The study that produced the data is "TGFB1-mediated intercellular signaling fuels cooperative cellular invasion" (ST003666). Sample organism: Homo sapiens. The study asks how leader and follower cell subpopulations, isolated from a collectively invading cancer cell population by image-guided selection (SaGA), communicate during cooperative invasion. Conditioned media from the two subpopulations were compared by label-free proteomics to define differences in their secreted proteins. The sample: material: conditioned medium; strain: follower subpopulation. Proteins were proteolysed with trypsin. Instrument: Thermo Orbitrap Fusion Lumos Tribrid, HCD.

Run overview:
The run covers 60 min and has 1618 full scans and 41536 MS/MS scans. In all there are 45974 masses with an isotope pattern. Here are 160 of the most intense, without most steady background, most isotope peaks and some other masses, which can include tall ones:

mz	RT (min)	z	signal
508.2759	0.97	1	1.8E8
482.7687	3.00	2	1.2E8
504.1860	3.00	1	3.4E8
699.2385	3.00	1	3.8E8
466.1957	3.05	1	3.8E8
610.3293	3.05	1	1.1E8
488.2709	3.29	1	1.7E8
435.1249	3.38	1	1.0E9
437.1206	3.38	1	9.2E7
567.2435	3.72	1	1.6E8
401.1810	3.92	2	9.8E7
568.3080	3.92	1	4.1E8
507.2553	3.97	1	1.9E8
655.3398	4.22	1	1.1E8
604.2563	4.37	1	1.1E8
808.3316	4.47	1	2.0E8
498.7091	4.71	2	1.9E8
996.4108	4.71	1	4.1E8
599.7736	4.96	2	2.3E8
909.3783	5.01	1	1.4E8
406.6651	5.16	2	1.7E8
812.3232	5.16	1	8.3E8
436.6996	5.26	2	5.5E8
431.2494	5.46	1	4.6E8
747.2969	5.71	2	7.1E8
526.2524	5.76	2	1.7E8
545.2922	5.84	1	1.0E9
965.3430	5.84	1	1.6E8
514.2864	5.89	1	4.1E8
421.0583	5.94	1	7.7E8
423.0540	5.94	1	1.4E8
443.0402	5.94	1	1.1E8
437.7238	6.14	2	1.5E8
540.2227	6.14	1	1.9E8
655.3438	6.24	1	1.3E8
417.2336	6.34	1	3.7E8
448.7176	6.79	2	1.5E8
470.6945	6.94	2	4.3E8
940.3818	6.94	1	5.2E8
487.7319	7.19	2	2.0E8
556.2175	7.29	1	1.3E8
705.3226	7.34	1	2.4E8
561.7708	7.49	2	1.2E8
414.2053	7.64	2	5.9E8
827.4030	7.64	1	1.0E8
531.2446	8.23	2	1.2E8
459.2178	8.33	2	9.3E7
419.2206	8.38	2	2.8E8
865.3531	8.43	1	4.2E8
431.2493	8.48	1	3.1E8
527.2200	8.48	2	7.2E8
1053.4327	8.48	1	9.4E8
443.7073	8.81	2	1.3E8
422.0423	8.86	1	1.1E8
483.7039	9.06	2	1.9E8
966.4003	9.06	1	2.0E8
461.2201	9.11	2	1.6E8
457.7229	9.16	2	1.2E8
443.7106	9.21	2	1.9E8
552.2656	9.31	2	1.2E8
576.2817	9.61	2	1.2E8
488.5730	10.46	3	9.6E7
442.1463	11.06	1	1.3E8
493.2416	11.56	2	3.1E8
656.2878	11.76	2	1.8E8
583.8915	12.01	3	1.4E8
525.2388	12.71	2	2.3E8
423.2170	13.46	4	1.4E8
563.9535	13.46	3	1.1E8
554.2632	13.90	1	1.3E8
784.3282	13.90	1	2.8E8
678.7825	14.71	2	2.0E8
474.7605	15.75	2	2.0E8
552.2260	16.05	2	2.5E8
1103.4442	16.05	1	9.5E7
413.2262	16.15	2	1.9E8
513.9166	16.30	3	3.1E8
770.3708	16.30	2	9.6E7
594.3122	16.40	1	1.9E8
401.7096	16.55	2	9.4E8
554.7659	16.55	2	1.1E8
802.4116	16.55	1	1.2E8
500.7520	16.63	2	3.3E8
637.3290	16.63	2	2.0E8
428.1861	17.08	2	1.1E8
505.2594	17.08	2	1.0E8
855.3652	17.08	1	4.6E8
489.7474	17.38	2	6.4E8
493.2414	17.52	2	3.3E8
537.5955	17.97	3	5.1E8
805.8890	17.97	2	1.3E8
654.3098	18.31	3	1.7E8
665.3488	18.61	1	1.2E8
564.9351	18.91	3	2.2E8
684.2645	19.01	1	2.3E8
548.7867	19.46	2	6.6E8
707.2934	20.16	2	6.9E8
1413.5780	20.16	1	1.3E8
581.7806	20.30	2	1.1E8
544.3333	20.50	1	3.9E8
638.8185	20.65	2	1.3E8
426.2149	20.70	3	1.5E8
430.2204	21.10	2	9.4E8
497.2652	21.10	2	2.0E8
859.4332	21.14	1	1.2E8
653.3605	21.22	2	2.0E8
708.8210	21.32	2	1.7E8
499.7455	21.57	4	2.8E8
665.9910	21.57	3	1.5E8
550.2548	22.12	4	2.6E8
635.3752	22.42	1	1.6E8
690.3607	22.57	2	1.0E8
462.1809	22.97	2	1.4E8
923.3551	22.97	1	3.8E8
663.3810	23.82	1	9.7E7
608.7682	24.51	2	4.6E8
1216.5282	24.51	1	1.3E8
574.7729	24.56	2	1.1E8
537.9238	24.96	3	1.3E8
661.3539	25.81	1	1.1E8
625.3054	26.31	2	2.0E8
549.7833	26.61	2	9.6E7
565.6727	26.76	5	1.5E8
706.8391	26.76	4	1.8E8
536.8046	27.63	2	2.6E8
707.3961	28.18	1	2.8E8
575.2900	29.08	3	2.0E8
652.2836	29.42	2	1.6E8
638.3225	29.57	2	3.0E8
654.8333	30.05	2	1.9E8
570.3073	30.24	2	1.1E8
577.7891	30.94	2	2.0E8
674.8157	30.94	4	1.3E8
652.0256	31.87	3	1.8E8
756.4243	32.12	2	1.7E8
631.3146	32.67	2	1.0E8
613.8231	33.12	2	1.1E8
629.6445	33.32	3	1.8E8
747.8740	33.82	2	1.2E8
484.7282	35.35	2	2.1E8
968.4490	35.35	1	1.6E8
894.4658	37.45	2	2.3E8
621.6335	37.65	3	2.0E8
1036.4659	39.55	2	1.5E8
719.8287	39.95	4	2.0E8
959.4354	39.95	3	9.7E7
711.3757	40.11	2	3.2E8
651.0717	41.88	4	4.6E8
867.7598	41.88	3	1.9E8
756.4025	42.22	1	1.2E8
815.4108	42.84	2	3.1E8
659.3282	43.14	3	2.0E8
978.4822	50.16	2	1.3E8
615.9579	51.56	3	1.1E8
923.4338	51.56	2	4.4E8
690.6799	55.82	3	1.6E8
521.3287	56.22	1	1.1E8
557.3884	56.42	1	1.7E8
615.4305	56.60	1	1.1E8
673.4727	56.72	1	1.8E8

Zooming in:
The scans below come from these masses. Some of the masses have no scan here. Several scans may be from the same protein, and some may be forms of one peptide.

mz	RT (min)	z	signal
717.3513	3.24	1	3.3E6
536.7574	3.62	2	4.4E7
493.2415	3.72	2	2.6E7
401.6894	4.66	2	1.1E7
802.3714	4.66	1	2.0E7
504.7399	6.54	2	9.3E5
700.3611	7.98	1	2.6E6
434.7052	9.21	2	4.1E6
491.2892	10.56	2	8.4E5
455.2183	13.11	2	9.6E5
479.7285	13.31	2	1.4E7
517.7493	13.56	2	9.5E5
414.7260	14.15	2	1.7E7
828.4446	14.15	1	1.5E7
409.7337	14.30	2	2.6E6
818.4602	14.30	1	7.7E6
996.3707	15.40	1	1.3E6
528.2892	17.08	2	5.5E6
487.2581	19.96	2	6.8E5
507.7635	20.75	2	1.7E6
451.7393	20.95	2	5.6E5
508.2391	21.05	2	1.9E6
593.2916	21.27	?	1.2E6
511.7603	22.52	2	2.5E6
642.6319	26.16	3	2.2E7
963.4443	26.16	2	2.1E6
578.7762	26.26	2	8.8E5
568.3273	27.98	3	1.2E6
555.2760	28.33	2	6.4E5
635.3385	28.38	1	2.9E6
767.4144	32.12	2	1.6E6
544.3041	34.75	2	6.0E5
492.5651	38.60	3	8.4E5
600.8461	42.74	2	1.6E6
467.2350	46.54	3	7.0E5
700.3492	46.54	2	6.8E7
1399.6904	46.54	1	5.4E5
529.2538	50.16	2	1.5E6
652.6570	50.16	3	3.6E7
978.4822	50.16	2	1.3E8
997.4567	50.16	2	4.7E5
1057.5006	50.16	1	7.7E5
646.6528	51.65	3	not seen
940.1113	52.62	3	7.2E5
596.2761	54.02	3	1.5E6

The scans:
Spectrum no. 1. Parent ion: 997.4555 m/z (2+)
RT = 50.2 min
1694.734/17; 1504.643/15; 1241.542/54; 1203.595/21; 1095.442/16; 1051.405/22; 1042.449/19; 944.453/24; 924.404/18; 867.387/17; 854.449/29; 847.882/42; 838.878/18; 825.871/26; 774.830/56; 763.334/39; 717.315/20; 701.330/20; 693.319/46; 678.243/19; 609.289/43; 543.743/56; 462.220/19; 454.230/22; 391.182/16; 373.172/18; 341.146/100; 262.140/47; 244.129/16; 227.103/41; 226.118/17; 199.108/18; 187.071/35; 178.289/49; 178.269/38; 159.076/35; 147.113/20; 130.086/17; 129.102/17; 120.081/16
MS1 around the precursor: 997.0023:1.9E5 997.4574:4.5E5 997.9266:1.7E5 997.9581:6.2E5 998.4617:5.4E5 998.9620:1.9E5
Assigned peaks: 341.146 int. PEN; 1241.542 y11+; 262.140 y2+; 609.289 y5+; 847.882 y15++; 159.076 a2+; 187.071 b2+; 454.230 int. IPEN; 147.113 y1+; 462.220 y4+; 838.878 y15-H2O++; 373.172 y3-H2O+; 129.102 y1-H2O+; 130.086 y1-NH3+; 391.182 y3+; 120.081 immonium F; 244.129 y2-H2O+
Candidate: DAIPENLPPLTADFAEDK, carrying a calcium ion in place of two protons (+37.947 Da) at an undetermined site (40%)

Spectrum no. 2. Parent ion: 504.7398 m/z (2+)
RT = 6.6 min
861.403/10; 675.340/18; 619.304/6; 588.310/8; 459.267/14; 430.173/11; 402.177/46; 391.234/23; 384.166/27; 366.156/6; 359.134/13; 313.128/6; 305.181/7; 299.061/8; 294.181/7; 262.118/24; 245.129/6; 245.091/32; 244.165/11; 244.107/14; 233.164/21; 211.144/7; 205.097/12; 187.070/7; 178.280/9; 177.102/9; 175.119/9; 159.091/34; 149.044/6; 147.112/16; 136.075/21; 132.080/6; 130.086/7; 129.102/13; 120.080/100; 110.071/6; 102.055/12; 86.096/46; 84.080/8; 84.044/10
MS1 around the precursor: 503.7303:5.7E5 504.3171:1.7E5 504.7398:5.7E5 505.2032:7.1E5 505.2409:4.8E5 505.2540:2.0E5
Assigned peaks: 120.080 immonium F; 675.340 y6+; 459.267 y4+; 205.097 b2+; 102.055 immonium E; 861.403 y8+; 84.044 immonium E-H2O; 175.119 y1+; 177.102 a2+; 588.310 y5+
Candidate: FGESEANVR (95%)

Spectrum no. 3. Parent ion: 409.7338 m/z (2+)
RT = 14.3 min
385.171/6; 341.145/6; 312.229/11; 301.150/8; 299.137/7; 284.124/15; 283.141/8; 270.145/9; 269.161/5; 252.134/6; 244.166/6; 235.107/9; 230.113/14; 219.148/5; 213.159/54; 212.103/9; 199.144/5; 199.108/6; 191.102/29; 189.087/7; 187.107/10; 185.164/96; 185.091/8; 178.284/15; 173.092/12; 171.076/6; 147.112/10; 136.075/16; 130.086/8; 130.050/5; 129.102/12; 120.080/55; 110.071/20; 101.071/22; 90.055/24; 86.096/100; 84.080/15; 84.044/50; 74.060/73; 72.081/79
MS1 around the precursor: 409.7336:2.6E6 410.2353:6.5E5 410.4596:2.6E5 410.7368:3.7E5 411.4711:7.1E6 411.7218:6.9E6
Assigned peaks: 86.096 immonium L/I; 185.164 a2+; 72.081 immonium V; 74.060 immonium T; 213.159 b2+; 84.044 immonium Q-NH3; 191.102 y2+; 90.055 y1+; 101.071 immonium Q; 230.113 int. TQ; 173.092 y2-H2O+; 312.229 b3+; 187.107 int. VS; 212.103 int. TQ-H2O; 301.150 y3-H2O+; 189.087 int. ST; 171.076 int. ST-H2O; 199.144 int. VV
Candidate: LVVSTQTA (90%)

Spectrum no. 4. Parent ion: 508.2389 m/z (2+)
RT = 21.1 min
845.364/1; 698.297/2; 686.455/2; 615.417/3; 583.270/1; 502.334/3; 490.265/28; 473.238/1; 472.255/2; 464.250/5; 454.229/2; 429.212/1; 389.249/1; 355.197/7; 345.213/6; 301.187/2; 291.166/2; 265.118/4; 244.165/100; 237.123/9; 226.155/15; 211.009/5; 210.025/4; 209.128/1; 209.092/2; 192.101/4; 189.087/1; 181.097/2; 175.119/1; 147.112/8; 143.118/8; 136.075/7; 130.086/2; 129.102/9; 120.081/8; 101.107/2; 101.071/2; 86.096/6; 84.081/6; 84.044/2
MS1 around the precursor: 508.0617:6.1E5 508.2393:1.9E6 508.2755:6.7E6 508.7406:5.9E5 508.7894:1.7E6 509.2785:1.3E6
Assigned peaks: 129.102 y1-H2O+; 147.112 y1+; 120.081 immonium F; 143.118 a2+; 136.075 immonium Y; 86.096 immonium L/I; 84.081 immonium K-NH3; 130.086 y1-NH3+; 291.166 y3+; 101.107 immonium K; 698.297 y6+; 454.229 y4+; 84.044 immonium E-H2O; 583.270 y5+; 845.364 y7+
Candidate: GLFDEYGSK (99%)

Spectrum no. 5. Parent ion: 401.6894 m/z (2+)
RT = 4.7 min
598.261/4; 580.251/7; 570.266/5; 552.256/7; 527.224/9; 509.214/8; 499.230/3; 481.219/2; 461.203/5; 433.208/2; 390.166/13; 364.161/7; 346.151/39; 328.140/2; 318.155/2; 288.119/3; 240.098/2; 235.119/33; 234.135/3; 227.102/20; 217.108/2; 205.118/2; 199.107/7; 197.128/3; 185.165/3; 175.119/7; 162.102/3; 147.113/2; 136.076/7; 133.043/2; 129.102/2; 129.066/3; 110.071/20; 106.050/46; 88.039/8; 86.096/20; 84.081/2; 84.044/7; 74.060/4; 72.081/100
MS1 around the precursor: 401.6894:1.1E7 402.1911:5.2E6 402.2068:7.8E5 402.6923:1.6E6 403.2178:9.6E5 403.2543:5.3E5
Assigned peaks: 72.081 immonium V; 106.050 y1+; 346.151 b3-H2O+; 235.119 b2+; 227.102 int. PE; 110.071 immonium H; 390.166 int. PEY; 527.224 b4+; 509.214 b4-H2O+; 88.039 y1-H2O+; 364.161 b3+; 580.251 b5-H2O+; 136.076 immonium Y; 84.044 immonium E-H2O; 199.107 int. PE-CO; 570.266 a5+; 461.203 int. PEYA; 598.261 b5+; 499.230 a4+; 217.108 b2-H2O+; 205.118 y2+
Candidate: HPEYAVS (95%)

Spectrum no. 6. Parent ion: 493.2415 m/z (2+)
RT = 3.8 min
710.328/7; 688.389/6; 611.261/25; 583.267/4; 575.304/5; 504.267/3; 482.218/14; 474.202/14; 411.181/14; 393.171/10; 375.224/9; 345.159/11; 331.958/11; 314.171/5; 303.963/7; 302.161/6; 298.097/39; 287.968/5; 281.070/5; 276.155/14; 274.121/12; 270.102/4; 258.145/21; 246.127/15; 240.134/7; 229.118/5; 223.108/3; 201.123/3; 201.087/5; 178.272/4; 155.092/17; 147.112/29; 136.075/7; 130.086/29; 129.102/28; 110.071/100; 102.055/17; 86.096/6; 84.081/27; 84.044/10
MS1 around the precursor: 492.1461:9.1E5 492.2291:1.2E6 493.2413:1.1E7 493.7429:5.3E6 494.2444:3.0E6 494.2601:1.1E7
Assigned peaks: 110.071 immonium H; 298.097 b2+; 130.086 y1-NH3+; 147.112 y1+; 129.102 y1-H2O+; 84.081 immonium K-NH3; 611.261 b5+; 258.145 y2-H2O+; 102.055 immonium E; 246.127 int. C[Carbamidomethyl]I-CO; 276.155 y2+; 411.181 b3+; 482.218 b4+; 474.202 int. C[Carbamidomethyl]IAE; 274.121 int. C[Carbamidomethyl]I; 345.159 int. C[Carbamidomethyl]IA; 84.044 immonium E-H2O; 393.171 b3-H2O+; 375.224 y3+; 710.328 b6+; 688.389 y6+; 86.096 immonium L/I; 314.171 int. IAE; 201.087 int. AE; 575.304 y5+; 229.118 int. EV; 583.267 a5+; 270.102 a2+; 201.123 int. EV-CO; 504.267 y4+
Candidate: HC[Carbamidomethyl]IAEVEK (99%)

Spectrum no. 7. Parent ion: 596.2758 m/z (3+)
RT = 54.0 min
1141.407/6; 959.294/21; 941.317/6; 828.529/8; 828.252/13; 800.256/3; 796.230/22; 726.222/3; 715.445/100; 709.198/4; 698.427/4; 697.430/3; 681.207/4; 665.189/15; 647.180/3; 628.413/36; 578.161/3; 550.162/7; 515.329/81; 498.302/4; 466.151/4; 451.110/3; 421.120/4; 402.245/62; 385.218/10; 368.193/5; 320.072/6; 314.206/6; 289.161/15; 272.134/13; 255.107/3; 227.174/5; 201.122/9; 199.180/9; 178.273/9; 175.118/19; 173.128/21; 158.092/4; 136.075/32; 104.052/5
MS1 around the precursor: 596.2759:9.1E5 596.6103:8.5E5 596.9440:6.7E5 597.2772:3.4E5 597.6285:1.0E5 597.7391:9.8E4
Assigned peaks: 715.445 y6+; 515.329 y4+; 402.245 y3+; 628.413 y5+; 136.075 immonium Y; 796.230 b6+; 959.294 b7+; 173.128 int. LS-CO; 175.118 y1+; 289.161 y2+; 665.189 int. PC[Cysteinyl]TED; 272.134 y2-NH3+; 828.252 int. PC[Cysteinyl]TEDY; 385.218 y3-NH3+; 201.122 int. LS; 199.180 int. LI-CO; 828.529 y7+; 550.162 int. PC[Cysteinyl]TE; 1141.407 b9-H2O+; 314.206 int. LSL; 320.072 int. PC[Cysteinyl]; 104.052 immonium M; 227.174 int. LI; 498.302 y4-NH3+; 158.092 y1-NH3+; 421.120 int. PC[Cysteinyl]T; 681.207 b5+; 697.430 y6-H2O+; 451.110 b3+
Candidate: MPC[Cysteinyl]TEDYLSLILNR (85%)

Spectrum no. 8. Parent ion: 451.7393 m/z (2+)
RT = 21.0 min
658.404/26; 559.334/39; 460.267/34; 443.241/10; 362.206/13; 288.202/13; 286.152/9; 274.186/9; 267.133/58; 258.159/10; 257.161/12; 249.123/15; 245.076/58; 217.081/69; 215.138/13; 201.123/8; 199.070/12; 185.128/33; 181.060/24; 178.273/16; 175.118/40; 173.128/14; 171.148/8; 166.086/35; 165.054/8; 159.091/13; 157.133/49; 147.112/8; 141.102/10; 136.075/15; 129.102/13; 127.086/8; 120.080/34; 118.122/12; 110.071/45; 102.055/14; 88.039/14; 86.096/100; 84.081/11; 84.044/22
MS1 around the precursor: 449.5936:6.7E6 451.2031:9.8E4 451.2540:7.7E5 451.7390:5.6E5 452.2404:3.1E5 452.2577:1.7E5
Assigned peaks: 217.081 a2+; 245.076 b2+; 175.118 y1+; 559.334 y4+; 460.267 y3+; 658.404 y5+; 84.044 immonium E-H2O; 102.055 immonium E; 88.039 a1+; 159.091 immonium W; 257.161 y2-NH3+; 443.241 y3-NH3+; 274.186 y2+
Candidate: DEVVWVR (99%)

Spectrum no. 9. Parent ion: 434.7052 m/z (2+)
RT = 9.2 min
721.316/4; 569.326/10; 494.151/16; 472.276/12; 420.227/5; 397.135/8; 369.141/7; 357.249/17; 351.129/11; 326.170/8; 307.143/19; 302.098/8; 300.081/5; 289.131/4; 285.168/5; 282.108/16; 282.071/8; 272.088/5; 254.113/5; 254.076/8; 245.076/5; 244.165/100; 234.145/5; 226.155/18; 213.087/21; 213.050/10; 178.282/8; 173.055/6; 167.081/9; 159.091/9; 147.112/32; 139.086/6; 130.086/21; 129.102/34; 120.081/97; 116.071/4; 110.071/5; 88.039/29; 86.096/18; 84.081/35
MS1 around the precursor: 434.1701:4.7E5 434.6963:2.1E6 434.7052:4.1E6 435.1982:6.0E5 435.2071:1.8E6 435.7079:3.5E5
Assigned peaks: 244.165 y2+; 84.081 immonium K-NH3; 129.102 y1-H2O+; 147.112 y1+; 88.039 immonium D; 213.087 int. PD; 130.086 y1-NH3+; 86.096 immonium L/I; 226.155 y2-H2O+; 357.249 y3+; 494.151 b5-H2O+; 472.276 y4+; 569.326 y5+; 213.050 b2+; 397.135 b4+; 326.170 int. PDL; 282.071 b3-H2O+; 369.141 a4+; 285.168 y5++; 300.081 b3+; 272.088 a3+
Candidate: D[Dehydrated]DSPDLPK (45%); or DD[Dehydrated]SPDLPK (45%)
The fragments leave the site open.

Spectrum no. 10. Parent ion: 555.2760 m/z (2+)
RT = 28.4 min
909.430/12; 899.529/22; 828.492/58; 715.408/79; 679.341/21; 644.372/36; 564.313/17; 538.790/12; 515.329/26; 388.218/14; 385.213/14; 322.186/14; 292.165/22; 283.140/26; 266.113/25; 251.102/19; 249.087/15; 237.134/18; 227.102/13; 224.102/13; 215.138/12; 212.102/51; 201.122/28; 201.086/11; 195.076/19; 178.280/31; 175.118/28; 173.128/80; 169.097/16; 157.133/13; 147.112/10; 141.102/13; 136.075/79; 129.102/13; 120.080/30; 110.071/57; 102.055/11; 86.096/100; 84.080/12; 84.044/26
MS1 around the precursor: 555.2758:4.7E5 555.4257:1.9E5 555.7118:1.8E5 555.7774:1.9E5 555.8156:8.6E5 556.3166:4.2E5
Assigned peaks: 86.096 immonium L/I; 173.128 a2+; 120.080 immonium F; 201.122 b2+; 175.118 y1+; 84.044 immonium E-H2O; 679.341 y5+; 564.313 y4+; 322.186 y2+; 909.430 y7+; 102.055 immonium E
Candidate: SLTEDLEFR (80%)

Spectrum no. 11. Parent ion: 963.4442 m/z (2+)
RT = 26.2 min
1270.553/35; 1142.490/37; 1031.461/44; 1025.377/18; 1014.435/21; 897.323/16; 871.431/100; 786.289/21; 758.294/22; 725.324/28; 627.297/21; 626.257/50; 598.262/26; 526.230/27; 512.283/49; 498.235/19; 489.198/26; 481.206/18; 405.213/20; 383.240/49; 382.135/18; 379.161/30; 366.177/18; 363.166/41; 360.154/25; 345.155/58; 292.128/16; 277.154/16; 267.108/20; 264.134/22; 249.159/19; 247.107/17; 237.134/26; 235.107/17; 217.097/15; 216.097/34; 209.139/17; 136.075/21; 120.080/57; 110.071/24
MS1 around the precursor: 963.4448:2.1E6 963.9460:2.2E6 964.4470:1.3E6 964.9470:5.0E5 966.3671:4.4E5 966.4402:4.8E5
Assigned peaks: 871.431 y7+; 345.155 b3-H2O+; 120.080 immonium F; 626.257 int. PFDEH; 383.240 y3+; 512.283 y4+; 1031.461 y8+; 363.166 b3+; 1142.490 y9-NH3+; 1270.553 y10-NH3+; 216.097 int. SQ; 379.161 int. SQY; 725.324 int. PFDEHV; 526.230 b4+; 237.134 int. HV; 489.198 int. PFDE; 360.154 int. PFD; 110.071 immonium H; 264.134 int. QY-CO; 136.075 immonium Y; 1014.435 y8-NH3+; 405.213 int. QYL; 267.108 int. EH; 249.159 int. YL-CO; 498.235 a4+; 481.206 int. DEHV; 366.177 int. EHV; 382.135 int. DEH; 209.139 int. HV-CO; 235.107 b2+; 277.154 int. YL; 292.128 int. QY; 217.097 b2-H2O+
Candidate: FSQYLQQC[Carbamidomethyl]PFDEHVK (99%)

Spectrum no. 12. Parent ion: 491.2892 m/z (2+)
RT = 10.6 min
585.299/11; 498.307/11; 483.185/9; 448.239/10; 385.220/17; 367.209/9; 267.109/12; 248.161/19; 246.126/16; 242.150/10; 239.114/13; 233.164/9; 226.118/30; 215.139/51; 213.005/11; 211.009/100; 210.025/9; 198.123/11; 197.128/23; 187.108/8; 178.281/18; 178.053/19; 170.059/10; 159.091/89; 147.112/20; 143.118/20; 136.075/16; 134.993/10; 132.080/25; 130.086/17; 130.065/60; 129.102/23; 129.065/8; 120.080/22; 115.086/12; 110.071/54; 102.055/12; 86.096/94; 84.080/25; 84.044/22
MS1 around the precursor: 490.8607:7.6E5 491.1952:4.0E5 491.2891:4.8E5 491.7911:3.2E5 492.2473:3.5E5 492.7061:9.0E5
Assigned peaks: 86.096 immonium L/I; 110.071 immonium H; 215.139 a2+; 84.080 immonium K-NH3; 129.102 y1-H2O+; 84.044 immonium E-H2O; 147.112 y1+; 248.161 y2+; 130.086 y1-NH3+; 385.220 y3+; 102.055 a1+; 498.307 y4+; 367.209 y3-H2O+
Candidate: EILQIHTK (70%)

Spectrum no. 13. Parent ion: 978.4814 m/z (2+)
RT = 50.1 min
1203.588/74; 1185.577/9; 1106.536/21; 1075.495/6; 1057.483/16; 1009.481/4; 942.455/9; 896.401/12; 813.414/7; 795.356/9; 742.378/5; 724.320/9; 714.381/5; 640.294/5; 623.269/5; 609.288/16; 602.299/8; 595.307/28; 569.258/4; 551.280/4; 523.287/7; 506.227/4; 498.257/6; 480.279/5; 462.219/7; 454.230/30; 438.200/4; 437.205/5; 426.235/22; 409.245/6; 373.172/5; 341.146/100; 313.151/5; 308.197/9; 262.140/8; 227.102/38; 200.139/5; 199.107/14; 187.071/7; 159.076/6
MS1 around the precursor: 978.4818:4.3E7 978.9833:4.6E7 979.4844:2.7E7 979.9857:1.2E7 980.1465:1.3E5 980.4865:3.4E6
Assigned peaks: 341.146 int. PEN; 1203.588 y11+; 454.230 int. IPEN; 595.307 int. PPLTAD; 1106.536 y10+; 609.288 y5+; 896.401 y8+; 724.320 y6+; 1185.577 y11-H2O+; 308.197 int. LPP; 795.356 y7+; 262.140 y2+; 602.299 y11++; 462.219 y4+; 187.071 b2+; 409.245 int. PPLT; 498.257 int. PLTAD; 159.076 a2+; 640.294 b6+; 480.279 int. PPLTA; 623.269 b6-NH3+; 373.172 y3-H2O+; 1009.481 y9+; 551.280 int. PENLP
Candidate: DAIPENLPPLTADFAEDK (99%)

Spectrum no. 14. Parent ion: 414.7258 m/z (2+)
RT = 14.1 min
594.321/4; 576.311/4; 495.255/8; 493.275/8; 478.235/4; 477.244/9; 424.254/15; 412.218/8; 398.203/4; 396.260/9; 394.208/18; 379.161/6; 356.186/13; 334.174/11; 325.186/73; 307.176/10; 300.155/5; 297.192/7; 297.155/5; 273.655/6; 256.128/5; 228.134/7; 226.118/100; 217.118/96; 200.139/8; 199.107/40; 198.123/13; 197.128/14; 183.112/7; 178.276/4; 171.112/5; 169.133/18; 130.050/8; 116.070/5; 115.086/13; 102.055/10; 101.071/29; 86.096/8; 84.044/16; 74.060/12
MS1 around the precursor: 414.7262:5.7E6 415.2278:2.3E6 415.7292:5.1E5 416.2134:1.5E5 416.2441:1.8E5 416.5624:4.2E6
Assigned peaks: 226.118 int. PQ; 217.118 y2+; 325.186 b3+; 199.107 y2-H2O+; 101.071 immonium Q; 169.133 a2+; 84.044 immonium Q-NH3; 424.254 b4+; 197.128 b2+; 198.123 int. PQ-CO; 74.060 immonium T; 102.055 y1-H2O+; 307.176 b3-H2O+; 396.260 a4+; 412.218 int. PQVS; 200.139 int. QV-CO; 493.275 b5-H2O+; 228.134 int. QV; 297.192 a3+; 300.155 y3-H2O+; 594.321 b6-H2O+
Candidate: VPQVSTPT (95%)

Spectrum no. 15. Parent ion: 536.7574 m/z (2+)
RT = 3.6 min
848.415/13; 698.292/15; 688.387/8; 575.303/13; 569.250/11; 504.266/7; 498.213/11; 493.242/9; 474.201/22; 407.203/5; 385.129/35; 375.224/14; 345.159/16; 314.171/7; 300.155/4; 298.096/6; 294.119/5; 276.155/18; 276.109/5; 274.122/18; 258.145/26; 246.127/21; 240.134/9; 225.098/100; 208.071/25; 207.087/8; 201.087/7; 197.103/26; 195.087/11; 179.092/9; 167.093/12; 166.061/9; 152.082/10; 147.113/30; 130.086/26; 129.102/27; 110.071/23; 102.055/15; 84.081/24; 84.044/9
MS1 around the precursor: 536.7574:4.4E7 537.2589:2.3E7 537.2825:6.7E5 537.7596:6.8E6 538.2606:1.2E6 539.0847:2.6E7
Compared with scan 6, the neutral mass is about 87.03 Da heavier. Recurring here: scan 6's y1+, y2+, y3+, y4+, y5+ and y6+. Shifted by that mass: that scan's b2+ to 385.129 (b3+ here), b3+ to 498.213 (b4+ here), b4+ to 569.250 (b5+ here), b5+ to 698.292 (b6+ here).
Assigned peaks: 225.098 b2+; 385.129 b3+; 147.113 y1+; 129.102 y1-H2O+; 258.145 y2-H2O+; 130.086 y1-NH3+; 197.103 a2+; 84.081 immonium K-NH3; 110.071 immonium H; 474.201 int. C[Carbamidomethyl]IAE; 246.127 int. C[Carbamidomethyl]I-CO; 274.122 int. C[Carbamidomethyl]I; 276.155 y2+; 345.159 int. C[Carbamidomethyl]IA; 698.292 b6+; 102.055 immonium E; 375.224 y3+; 575.303 y5+; 848.415 y7+; 569.250 b5+; 498.213 b4+; 493.242 y8++; 84.044 immonium E-H2O; 688.387 y6+; 207.087 b2-H2O+; 201.087 int. AE; 314.171 int. IAE; 504.266 y4+; 298.096 int. HC[Carbamidomethyl]; 300.155 int. AEV
Candidate: SHC[Carbamidomethyl]IAEVEK (99%)

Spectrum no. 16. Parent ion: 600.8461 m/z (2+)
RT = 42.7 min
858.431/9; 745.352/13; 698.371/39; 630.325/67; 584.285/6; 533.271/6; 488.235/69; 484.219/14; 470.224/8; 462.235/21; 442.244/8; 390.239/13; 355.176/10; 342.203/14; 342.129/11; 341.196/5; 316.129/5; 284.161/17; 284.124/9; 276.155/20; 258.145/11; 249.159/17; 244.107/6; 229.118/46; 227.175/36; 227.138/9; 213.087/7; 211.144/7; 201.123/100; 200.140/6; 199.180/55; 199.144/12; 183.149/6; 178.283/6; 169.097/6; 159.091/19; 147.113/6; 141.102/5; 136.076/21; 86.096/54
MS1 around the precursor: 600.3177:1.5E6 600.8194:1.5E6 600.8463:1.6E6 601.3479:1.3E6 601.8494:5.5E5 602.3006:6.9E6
Assigned peaks: 488.235 y4+; 199.180 a2+; 86.096 immonium L/I; 698.371 y6+; 227.175 b2+; 136.076 immonium Y; 276.155 y2+; 390.239 b3+; 258.145 y2-H2O+; 342.129 int. PDE; 470.224 y4-H2O+; 211.144 int. IP; 213.087 int. PD; 147.113 y1+; 183.149 int. IP-CO
Candidate: LIYIPLPDEK (99%)

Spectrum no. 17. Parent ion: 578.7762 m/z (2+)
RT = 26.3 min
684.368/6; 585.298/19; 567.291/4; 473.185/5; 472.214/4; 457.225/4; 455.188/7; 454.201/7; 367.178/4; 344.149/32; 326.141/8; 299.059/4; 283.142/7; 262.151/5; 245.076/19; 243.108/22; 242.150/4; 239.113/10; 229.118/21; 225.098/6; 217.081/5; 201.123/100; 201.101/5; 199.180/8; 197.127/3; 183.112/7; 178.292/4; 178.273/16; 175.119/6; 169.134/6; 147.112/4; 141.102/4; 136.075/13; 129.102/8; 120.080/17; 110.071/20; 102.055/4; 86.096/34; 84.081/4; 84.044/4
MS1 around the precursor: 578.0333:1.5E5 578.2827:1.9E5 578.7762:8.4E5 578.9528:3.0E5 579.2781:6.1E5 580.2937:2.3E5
Assigned peaks: 201.123 a2+; 86.096 immonium L/I; 243.108 y2+; 229.118 b2+; 110.071 immonium H; 245.076 int. DE; 585.298 y5+; 239.113 int. TH; 455.188 y4-NH3+; 454.201 y4-H2O+; 225.098 y2-H2O+; 684.368 y6+; 217.081 int. DE-CO; 473.185 b4+; 84.044 immonium E-H2O; 102.055 immonium E; 242.150 int. LQ; 567.291 y5-H2O+; 472.214 y4+
Candidate: DLDEVLQTHS (99%)

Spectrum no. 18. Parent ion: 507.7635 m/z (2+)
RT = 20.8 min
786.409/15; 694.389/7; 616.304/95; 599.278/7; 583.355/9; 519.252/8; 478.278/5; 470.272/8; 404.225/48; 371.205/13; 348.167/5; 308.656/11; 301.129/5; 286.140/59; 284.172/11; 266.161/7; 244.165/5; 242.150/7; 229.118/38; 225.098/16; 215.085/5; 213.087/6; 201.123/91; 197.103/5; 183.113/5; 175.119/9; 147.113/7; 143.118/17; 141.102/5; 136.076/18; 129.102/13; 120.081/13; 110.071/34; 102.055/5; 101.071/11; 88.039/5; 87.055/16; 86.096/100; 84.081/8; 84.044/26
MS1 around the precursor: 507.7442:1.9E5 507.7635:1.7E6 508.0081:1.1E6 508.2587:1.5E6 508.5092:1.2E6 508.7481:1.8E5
Assigned peaks: 86.096 immonium L/I; 616.304 y6+; 201.123 a2+; 286.140 b3+; 404.225 y4+; 229.118 b2+; 786.409 y8+; 308.656 y6++; 175.119 y1+; 519.252 y5+; 599.278 y6-NH3+; 213.087 int. PD; 88.039 a1+
Candidate: DIGIPDATGR (99%)

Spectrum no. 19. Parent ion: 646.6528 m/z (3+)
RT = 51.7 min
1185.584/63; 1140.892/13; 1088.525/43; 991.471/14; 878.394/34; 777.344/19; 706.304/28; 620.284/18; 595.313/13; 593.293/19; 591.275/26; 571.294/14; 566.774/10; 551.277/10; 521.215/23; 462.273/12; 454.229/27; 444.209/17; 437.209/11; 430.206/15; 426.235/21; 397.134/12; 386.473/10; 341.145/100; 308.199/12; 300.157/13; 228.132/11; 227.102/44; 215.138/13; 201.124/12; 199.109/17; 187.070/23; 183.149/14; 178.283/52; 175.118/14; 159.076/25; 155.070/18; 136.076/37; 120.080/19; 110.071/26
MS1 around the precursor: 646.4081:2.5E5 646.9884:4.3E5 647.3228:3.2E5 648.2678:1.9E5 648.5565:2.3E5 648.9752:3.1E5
Relative to scan 13, this peptide measures about 18.01 Da lighter. Shared peaks include scan 13's b2+. Moved by the same mass: scan 13's y4+ to 444.209, y5+ to 591.275, y6+ to 706.304, y7+ to 777.344, y8+ to 878.394.
Assigned peaks: 341.145 int. PEN; 1185.584 y11+; 227.102 y2-NH3+; 1088.525 y10+; 878.394 y8+; 706.304 y6+; 454.229 int. IPEN; 591.275 y5+; 159.076 a2+; 187.070 b2+; 593.293 y11++; 777.344 y7+; 120.080 immonium F; 444.209 y4+; 991.471 y9+; 300.157 b3+; 215.138 int. LT; 308.199 int. LPP; 228.132 int. NL
Candidate: DAIPENLPPLTADFAED[Dehydrated]K (75%); or DAIPENLPPLTADFAE[Dehydrated]DK (15%)
The fragments leave the site open.

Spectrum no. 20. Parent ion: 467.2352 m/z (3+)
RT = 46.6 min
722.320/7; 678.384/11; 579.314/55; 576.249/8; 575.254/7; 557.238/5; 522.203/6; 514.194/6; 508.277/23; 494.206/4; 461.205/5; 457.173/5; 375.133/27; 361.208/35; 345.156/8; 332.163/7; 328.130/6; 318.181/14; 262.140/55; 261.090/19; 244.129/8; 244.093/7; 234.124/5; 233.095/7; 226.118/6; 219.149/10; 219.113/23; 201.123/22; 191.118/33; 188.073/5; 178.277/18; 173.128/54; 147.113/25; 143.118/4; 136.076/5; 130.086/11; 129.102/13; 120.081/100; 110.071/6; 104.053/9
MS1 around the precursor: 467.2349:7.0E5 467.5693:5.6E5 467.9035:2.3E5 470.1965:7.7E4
Assigned peaks: 120.081 immonium F; 262.140 y2+; 579.314 y5+; 173.128 a2+; 361.208 y3+; 191.118 int. AF-CO; 375.133 int. MEN; 147.113 y1+; 219.113 int. AF; 508.277 y4+; 201.123 b2+; 261.090 int. ME; 318.181 int. FVA; 129.102 y1-H2O+; 130.086 y1-NH3+; 678.384 y6+; 104.053 immonium M; 244.129 y2-H2O+; 233.095 int. ME-CO; 722.320 b6+; 244.093 int. EN; 332.163 b3+; 575.254 b5+; 522.203 int. MENF; 461.205 b4+; 557.238 b5-H2O+
Candidate: TVMENFVAFVDK (99%)

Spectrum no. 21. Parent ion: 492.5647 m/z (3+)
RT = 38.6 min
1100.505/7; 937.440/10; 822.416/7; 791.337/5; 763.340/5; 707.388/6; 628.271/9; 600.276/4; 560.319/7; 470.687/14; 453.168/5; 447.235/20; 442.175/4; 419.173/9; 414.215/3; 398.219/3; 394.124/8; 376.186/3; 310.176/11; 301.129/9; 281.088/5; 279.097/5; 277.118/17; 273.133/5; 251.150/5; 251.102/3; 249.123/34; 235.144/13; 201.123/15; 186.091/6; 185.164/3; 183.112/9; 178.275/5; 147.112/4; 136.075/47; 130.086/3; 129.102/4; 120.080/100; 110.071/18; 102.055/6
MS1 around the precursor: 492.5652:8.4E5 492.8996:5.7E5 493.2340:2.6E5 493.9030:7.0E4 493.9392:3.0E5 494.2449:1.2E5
Assigned peaks: 120.080 immonium F; 136.075 immonium Y; 249.123 a2+; 447.235 y3+; 110.071 immonium H; 277.118 b2+; 310.176 y2+; 937.440 y7+; 301.129 int. HY; 394.124 int. YDD; 560.319 y4+; 1100.505 y8+; 822.416 y6+; 707.388 y5+; 102.055 immonium E; 251.150 int. LH; 279.097 int. YD; 273.133 int. HY-CO; 147.112 y1+; 129.102 y1-H2O+; 130.086 y1-NH3+; 398.219 int. FLH; 251.102 int. YD-CO; 414.215 int. LHY; 376.186 b3+
Candidate: FEVYDDFLHYK (99%)

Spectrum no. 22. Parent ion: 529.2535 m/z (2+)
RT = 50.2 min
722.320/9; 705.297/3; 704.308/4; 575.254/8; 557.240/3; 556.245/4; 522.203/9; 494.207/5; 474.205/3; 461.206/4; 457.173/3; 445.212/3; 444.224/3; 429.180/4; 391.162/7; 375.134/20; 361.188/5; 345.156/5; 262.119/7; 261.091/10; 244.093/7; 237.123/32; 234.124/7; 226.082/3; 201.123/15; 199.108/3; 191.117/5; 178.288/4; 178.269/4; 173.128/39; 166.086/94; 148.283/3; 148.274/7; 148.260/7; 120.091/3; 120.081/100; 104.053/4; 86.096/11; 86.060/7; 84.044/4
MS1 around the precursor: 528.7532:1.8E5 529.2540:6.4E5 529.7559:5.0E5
Compared with scan 20, the neutral mass is about 342.19 Da lighter. The peaks in common include scan 20's b2+, b4+, b5+ and b6+. Shifted by that mass: scan 20's y4+ to 166.086 (y1+ here), y5+ to 237.123 (y2+ here).
Assigned peaks: 120.081 immonium F; 166.086 y1+; 173.128 a2+; 237.123 y2+; 375.134 int. MEN; 201.123 b2+; 261.091 int. ME; 522.203 int. MENF; 722.320 b6+; 575.254 b5+; 262.119 int. NF; 391.162 int. ENF; 244.093 int. EN; 234.124 int. NF-CO; 361.188 int. NFV; 704.308 b6-H2O+; 104.053 immonium M; 461.206 b4+; 84.044 immonium E-H2O; 226.082 int. EN-H2O; 557.240 b5-H2O+; 474.205 int. VMEN; 705.297 b6-NH3+
Candidate: TVMENFVAF (99%)

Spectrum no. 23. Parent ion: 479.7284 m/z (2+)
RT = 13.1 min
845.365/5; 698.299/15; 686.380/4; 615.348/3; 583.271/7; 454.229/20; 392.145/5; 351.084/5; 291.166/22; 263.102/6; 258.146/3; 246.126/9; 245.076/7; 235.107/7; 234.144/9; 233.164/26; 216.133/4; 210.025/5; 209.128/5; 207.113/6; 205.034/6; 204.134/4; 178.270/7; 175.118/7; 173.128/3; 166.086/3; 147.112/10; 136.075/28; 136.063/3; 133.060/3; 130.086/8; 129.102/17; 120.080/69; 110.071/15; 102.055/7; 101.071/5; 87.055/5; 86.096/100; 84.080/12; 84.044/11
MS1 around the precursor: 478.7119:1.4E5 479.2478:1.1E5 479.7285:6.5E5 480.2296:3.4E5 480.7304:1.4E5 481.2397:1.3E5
Relative to scan 4, the neutral mass is about 57.02 Da lighter. Shared peaks include scan 4's y1+, y3+, y4+, y5+, y6+ and y7+.
Assigned peaks: 86.096 immonium L/I; 120.080 immonium F; 136.075 immonium Y; 233.164 a2+; 291.166 y3+; 454.229 y4+; 129.102 y1-H2O+; 698.299 y6+; 84.080 immonium K-NH3; 84.044 immonium E-H2O; 147.112 y1+; 234.144 y2+; 130.086 y1-NH3+; 235.107 int. FD-CO; 102.055 immonium E; 245.076 int. DE; 583.271 y5+; 263.102 int. FD; 392.145 int. FDE; 845.365 y7+; 216.133 y2-H2O+
Candidate: LFDEYGSK (99%)

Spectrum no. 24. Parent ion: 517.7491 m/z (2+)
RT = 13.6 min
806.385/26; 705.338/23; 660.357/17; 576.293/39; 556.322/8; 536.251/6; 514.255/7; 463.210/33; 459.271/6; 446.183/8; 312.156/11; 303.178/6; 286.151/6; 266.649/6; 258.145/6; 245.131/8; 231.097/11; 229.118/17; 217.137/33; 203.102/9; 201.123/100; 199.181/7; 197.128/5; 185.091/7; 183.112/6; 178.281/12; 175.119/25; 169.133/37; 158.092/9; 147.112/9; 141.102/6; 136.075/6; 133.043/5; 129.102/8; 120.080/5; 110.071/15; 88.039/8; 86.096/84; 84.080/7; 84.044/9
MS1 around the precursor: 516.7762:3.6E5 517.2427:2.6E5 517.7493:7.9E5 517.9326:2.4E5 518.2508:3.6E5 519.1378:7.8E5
Assigned peaks: 201.123 a2+; 86.096 immonium L/I; 576.293 y4+; 463.210 y3+; 806.385 y6+; 175.119 y1+; 705.338 y5+; 229.118 b2+; 231.097 int. TE; 312.156 b3-H2O+; 84.044 immonium E-H2O; 203.102 int. TE-CO; 158.092 y1-NH3+; 88.039 a1+; 446.183 y3-NH3+; 286.151 y2-NH3+; 303.178 y2+; 133.043 immonium C(cam)
Candidate: DLTEIC[Carbamidomethyl]QR (99%)

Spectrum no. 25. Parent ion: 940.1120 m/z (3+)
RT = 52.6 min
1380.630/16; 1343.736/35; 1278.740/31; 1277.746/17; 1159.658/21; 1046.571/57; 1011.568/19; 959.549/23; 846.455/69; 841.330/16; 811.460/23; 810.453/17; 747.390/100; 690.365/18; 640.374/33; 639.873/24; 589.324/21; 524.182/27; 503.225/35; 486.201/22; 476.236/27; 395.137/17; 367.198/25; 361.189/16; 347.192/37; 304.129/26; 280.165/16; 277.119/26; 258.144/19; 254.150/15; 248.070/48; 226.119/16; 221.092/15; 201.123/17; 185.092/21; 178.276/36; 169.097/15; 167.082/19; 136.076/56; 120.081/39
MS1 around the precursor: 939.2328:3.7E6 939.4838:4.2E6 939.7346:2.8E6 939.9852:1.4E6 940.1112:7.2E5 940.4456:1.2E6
Assigned peaks: 747.390 y7+; 846.455 y8+; 1046.571 y10+; 136.076 immonium Y; 248.070 b2+; 120.081 immonium F; 347.192 y3+; 503.225 int. PAGYN; 1343.736 y13+; 476.236 y4+; 524.182 b4+; 277.119 int. FE; 959.549 y9+; 185.092 int. PS; 1159.658 y11+; 589.324 y5+; 167.082 int. PS-H2O; 258.144 y2-H2O+; 690.365 y6+; 395.137 b3+; 201.123 int. SI; 226.119 int. PAG; 221.092 int. GY; 169.097 int. PA
Candidate: SC[Carbamidomethyl]FEYTANPAGYNPSISIVGTLEAEK (99%)

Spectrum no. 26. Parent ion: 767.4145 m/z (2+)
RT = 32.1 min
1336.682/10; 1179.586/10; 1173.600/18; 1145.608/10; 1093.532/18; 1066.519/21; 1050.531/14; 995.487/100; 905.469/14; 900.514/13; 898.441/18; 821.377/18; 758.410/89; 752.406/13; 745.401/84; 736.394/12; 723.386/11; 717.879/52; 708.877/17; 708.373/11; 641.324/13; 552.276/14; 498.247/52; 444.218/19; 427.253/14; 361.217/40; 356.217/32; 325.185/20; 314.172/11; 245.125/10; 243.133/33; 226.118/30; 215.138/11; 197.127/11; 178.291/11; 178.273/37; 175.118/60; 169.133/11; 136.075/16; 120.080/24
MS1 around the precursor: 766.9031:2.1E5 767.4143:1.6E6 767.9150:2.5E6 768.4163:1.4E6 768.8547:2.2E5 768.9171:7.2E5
Assigned peaks: nothing assigned
Candidate: no reliable match

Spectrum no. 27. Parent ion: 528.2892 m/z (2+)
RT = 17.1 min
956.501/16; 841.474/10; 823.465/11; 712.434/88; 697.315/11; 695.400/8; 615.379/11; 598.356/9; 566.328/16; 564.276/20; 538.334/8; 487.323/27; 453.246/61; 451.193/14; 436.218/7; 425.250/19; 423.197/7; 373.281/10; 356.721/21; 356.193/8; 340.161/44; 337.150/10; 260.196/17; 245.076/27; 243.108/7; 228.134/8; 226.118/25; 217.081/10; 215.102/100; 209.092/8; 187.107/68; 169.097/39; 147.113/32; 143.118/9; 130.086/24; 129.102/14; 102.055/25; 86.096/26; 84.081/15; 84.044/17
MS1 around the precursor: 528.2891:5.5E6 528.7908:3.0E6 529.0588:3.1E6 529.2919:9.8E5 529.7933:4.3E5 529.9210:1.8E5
Assigned peaks: 215.102 b2+; 712.434 y6+; 187.107 a2+; 453.246 int. PQNL; 340.161 int. PQN; 147.113 y1+; 487.323 y4+; 245.076 int. DE; 86.096 immonium L/I; 226.118 int. PQ; 102.055 immonium E; 130.086 y1-NH3+; 356.721 y6++; 84.044 immonium E-H2O; 260.196 y2+; 956.501 y8+; 566.328 int. PQNLI; 84.081 immonium K-NH3; 129.102 y1-H2O+; 823.465 y7-H2O+; 615.379 y5+; 217.081 int. DE-CO; 841.474 y7+; 373.281 y3+; 598.356 y5-NH3+; 356.193 int. QNL; 695.400 y6-NH3+; 228.134 int. NL; 243.108 int. QN
Candidate: VDEPQNLIK (99%)

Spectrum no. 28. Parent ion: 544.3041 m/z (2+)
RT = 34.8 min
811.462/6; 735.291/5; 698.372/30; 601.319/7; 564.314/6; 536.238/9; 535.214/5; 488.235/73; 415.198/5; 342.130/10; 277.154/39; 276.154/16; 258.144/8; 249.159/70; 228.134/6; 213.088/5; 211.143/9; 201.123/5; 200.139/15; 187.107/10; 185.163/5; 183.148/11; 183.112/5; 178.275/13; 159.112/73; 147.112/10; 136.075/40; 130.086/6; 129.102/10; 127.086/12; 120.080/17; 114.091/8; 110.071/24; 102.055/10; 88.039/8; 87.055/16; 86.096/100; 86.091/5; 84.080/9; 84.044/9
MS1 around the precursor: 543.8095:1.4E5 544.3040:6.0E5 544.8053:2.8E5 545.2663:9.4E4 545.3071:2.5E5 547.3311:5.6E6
Against scan 16, this peptide measures about 113.08 Da lighter. Recurring here: scan 16's y1+, y2+, y4+ and y6+. Shifted by that mass: that scan's b3+ to 277.154 (b2+ here).
Assigned peaks: 86.096 immonium L/I; 488.235 y4+; 249.159 a2+; 136.075 immonium Y; 277.154 b2+; 698.372 y6+; 276.154 y2+; 183.148 int. IP-CO; 342.130 int. PDE; 147.112 y1+; 129.102 y1-H2O+; 102.055 immonium E; 84.044 immonium E-H2O; 211.143 int. IP; 84.080 immonium K-NH3; 258.144 y2-H2O+; 88.039 immonium D; 601.319 y5+; 130.086 y1-NH3+; 811.462 y7+; 213.088 int. PD
Candidate: IYIPLPDEK (99%)

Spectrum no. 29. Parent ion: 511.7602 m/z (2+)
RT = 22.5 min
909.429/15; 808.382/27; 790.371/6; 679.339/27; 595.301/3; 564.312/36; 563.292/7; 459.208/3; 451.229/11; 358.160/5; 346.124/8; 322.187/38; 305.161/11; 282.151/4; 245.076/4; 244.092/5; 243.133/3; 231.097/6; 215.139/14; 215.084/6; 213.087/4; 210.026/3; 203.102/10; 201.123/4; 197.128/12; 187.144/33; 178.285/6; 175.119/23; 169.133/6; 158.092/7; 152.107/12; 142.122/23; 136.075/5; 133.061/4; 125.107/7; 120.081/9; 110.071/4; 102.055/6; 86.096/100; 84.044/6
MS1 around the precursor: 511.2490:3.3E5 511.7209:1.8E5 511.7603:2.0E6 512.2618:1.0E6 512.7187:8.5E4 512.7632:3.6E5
Assigned peaks: 86.096 immonium L/I; 322.187 y2+; 564.312 y4+; 187.144 a2+; 679.339 y5+; 808.382 y6+; 175.119 y1+; 909.429 y7+; 215.139 b2+; 197.128 b2-H2O+; 451.229 y3+; 305.161 y2-NH3+; 203.102 int. TE-CO; 120.081 immonium F; 346.124 int. TED; 158.092 y1-NH3+; 102.055 immonium E; 84.044 immonium E-H2O; 790.371 y6-H2O+; 231.097 int. TE; 358.160 int. EDL; 213.087 int. TE-H2O; 245.076 int. ED; 243.133 int. LE; 459.208 b4+
Candidate: LTEDLEFR (99%)

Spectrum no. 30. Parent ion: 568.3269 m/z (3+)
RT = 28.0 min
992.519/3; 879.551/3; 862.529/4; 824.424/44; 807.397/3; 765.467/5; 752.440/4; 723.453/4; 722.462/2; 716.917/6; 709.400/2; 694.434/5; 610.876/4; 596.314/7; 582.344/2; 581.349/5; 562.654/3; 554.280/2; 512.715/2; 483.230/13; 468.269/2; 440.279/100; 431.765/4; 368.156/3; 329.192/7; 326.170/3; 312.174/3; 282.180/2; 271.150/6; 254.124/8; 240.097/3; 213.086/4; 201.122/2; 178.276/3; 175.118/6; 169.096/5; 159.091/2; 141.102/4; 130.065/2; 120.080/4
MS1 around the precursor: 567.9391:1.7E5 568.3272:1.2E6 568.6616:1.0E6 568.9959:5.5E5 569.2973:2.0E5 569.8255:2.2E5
Assigned peaks: 440.279 y8++; 824.424 b7+; 483.230 b4+; 254.124 b2-NH3+; 329.192 y3+; 596.314 b5+; 175.118 y1+; 271.150 b2+; 716.917 y13++; 694.434 y6-NH3+; 581.349 y5-NH3+; 169.096 int. PA; 765.467 y7-NH3+; 213.086 int. PD; 431.765 y8-NH3++; 141.102 int. PA-CO; 610.876 y11++; 862.529 y8-NH3+; 562.654 precursor-NH3+++; 807.397 b7-NH3+; 326.170 int. PDI; 992.519 b9+; 879.551 y8+; 709.400 b6+; 282.180 int. PAI; 554.280 int. PDIID; 468.269 y4-NH3+
Candidate: NRPDIIDPAILRPGR (75%); or NRPDLLDPALLRPGR (20%)
These differ only by I and L, which have the same mass.

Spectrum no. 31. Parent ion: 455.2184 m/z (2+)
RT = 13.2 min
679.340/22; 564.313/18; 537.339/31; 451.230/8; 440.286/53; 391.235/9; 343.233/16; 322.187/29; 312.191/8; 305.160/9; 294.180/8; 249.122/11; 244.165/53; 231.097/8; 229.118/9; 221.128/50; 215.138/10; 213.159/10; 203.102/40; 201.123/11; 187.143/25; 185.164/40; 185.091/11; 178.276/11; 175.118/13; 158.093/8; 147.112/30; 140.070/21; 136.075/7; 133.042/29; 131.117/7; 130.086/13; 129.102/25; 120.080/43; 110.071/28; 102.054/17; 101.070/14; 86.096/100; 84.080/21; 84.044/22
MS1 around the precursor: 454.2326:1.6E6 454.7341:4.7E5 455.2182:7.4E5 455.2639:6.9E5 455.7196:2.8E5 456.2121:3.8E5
Relative to scan 29, this peptide measures about 113.08 Da lighter. The peaks in common include scan 29's y1+, y2+, y3+, y4+ and y5+.
Assigned peaks: 86.096 immonium L/I; 120.080 immonium F; 203.102 a2+; 322.187 y2+; 679.340 y5+; 84.044 immonium E-H2O; 564.313 y4+; 102.054 immonium E; 175.118 y1+; 305.160 y2-NH3+; 158.093 y1-NH3+; 451.230 y3+; 231.097 b2+
Candidate: TEDLEFR (99%)

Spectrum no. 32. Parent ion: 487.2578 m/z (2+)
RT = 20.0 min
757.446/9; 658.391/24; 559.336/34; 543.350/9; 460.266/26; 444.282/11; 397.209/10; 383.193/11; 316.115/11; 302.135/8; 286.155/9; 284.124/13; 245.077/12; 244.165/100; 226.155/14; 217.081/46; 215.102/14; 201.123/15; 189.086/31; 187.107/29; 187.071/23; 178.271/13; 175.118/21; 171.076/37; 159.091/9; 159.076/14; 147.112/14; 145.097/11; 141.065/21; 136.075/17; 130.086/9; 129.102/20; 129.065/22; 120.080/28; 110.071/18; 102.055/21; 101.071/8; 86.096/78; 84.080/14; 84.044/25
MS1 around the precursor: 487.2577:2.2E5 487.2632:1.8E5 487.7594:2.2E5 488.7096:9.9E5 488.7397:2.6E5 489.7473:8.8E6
Compared with scan 8, this peptide measures about 71.04 Da heavier. Shared peaks include that scan's y1+, y3+, y4+ and y5+. Moved by the same mass: scan 8's b2+ to 316.115 (b3+ here).
Assigned peaks: 559.336 y4+; 460.266 y3+; 84.044 immonium E-H2O; 658.391 y5+; 187.071 b2+; 175.118 y1+; 102.055 immonium E; 159.076 a2+; 316.115 b3+; 159.091 immonium W
Candidate: ADEVVWVR (99%)

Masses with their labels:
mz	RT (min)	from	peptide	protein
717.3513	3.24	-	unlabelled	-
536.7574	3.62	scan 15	SHC[Carbamidomethyl]IAEVEK	ALB of Bos taurus, a contaminant
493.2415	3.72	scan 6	HC[Carbamidomethyl]IAEVEK	ALB of Bos taurus, a contaminant
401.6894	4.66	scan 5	HPEYAVS	ALB of Bos taurus, a contaminant
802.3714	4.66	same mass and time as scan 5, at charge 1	HPEYAVS	ALB of Bos taurus, a contaminant
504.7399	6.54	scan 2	FGESEANVR	VCP
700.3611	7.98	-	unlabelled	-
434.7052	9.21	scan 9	D[Dehydrated]DSPDLPK (site uncertain)	ALB of Bos taurus, a contaminant
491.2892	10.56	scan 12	EILQIHTK (uncertain)	VCP, if the peptide is right
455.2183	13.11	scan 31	TEDLEFR	LMNB1
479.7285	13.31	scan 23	LFDEYGSK	HSP90B1 (or a close relative)
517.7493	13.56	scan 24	DLTEIC[Carbamidomethyl]QR	VCP
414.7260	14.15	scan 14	VPQVSTPT	ALB of Bos taurus, a contaminant
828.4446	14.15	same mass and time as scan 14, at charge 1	VPQVSTPT	ALB of Bos taurus, a contaminant
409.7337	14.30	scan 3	LVVSTQTA	ALB of Bos taurus, a contaminant
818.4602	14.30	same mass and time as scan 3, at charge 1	LVVSTQTA	ALB of Bos taurus, a contaminant
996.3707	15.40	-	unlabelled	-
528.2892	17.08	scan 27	VDEPQNLIK	ALB of Bos taurus, a contaminant
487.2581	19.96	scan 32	ADEVVWVR	DARS1
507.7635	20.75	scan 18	DIGIPDATGR	VCP
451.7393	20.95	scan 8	DEVVWVR	DARS1
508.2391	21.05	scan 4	GLFDEYGSK	HSP90B1 (or a close relative)
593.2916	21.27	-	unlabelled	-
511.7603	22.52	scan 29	LTEDLEFR	LMNB1
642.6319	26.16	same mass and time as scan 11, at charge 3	FSQYLQQC[Carbamidomethyl]PFDEHVK	ALB of Bos taurus, a contaminant
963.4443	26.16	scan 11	FSQYLQQC[Carbamidomethyl]PFDEHVK	ALB of Bos taurus, a contaminant
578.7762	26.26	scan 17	DLDEVLQTHS	SBDS
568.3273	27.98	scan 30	NRPDIIDPAILRPGR (I or L uncertain)	VCP (or a close relative)
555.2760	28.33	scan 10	SLTEDLEFR (uncertain)	LMNB1, if the peptide is right
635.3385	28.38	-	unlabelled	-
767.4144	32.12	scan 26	unlabelled	-
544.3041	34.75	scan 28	IYIPLPDEK	VCP
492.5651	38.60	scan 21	FEVYDDFLHYK	CTSC
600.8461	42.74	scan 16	LIYIPLPDEK	VCP
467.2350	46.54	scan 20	TVMENFVAFVDK	ALB of Bos taurus, a contaminant
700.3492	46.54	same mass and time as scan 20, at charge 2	TVMENFVAFVDK	ALB of Bos taurus, a contaminant
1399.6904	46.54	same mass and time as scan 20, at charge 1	TVMENFVAFVDK	ALB of Bos taurus, a contaminant
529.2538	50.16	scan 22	TVMENFVAF	ALB of Bos taurus, a contaminant
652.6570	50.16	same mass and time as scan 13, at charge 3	DAIPENLPPLTADFAEDK	ALB of Bos taurus, a contaminant
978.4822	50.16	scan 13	DAIPENLPPLTADFAEDK	ALB of Bos taurus, a contaminant
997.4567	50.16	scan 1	DAIPENLPPLTADFAEDK + a calcium ion in place of two protons (+37.947 Da) (site open) (only a guess)	ALB of Bos taurus, a contaminant, if the peptide is right
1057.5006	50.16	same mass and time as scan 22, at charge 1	TVMENFVAF	ALB of Bos taurus, a contaminant
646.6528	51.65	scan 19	DAIPENLPPLTADFAED[Dehydrated]K (site uncertain)	ALB of Bos taurus, a contaminant
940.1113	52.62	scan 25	SC[Carbamidomethyl]FEYTANPAGYNPSISIVGTLEAEK	ITGA6
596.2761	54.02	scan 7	MPC[Cysteinyl]TEDYLSLILNR	ALB of Bos taurus, a contaminant

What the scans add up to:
- Scans 2, 16, 18, 24, 28 and 30: 6 peptides of Transitional endoplasmic reticulum ATPase (VCP, P55072). These scans cover residues 368-377, 552-560, 624-638, 642-651 and 686-693 of its 806 residues. 1 of the peptides could also come from a close relative. Scan 12 may belong here too.
- Scans 3, 5, 6, 7, 9, 11, 13, 14, 15, 19, 20, 22 and 27: 12 peptides of Albumin (ALB, P02769, Bos taurus), a common contaminant. These scans cover residues 51-65, 131-138, 310-336, 361-367, 404-412, 438-445, 469-482, 569-580 and 598-605 of its 607 residues. Scan 1 may belong here too.
- Scans 4 and 23: 2 peptides of Endoplasmin (HSP90B1, P14625). These scans cover residues 396-404 of its 803 residues. Each could also come from a close relative.
- Scans 8 and 32: 2 peptides of Aspartate--tRNA ligase, cytoplasmic (DARS1, P14868). These scans cover residues 56-63 of its 501 residues.
- Scans 29 and 31: 2 peptides of Lamin-B1 (LMNB1, P20700). These scans cover residues 201-208 of its 586 residues. Scan 10 may belong here too.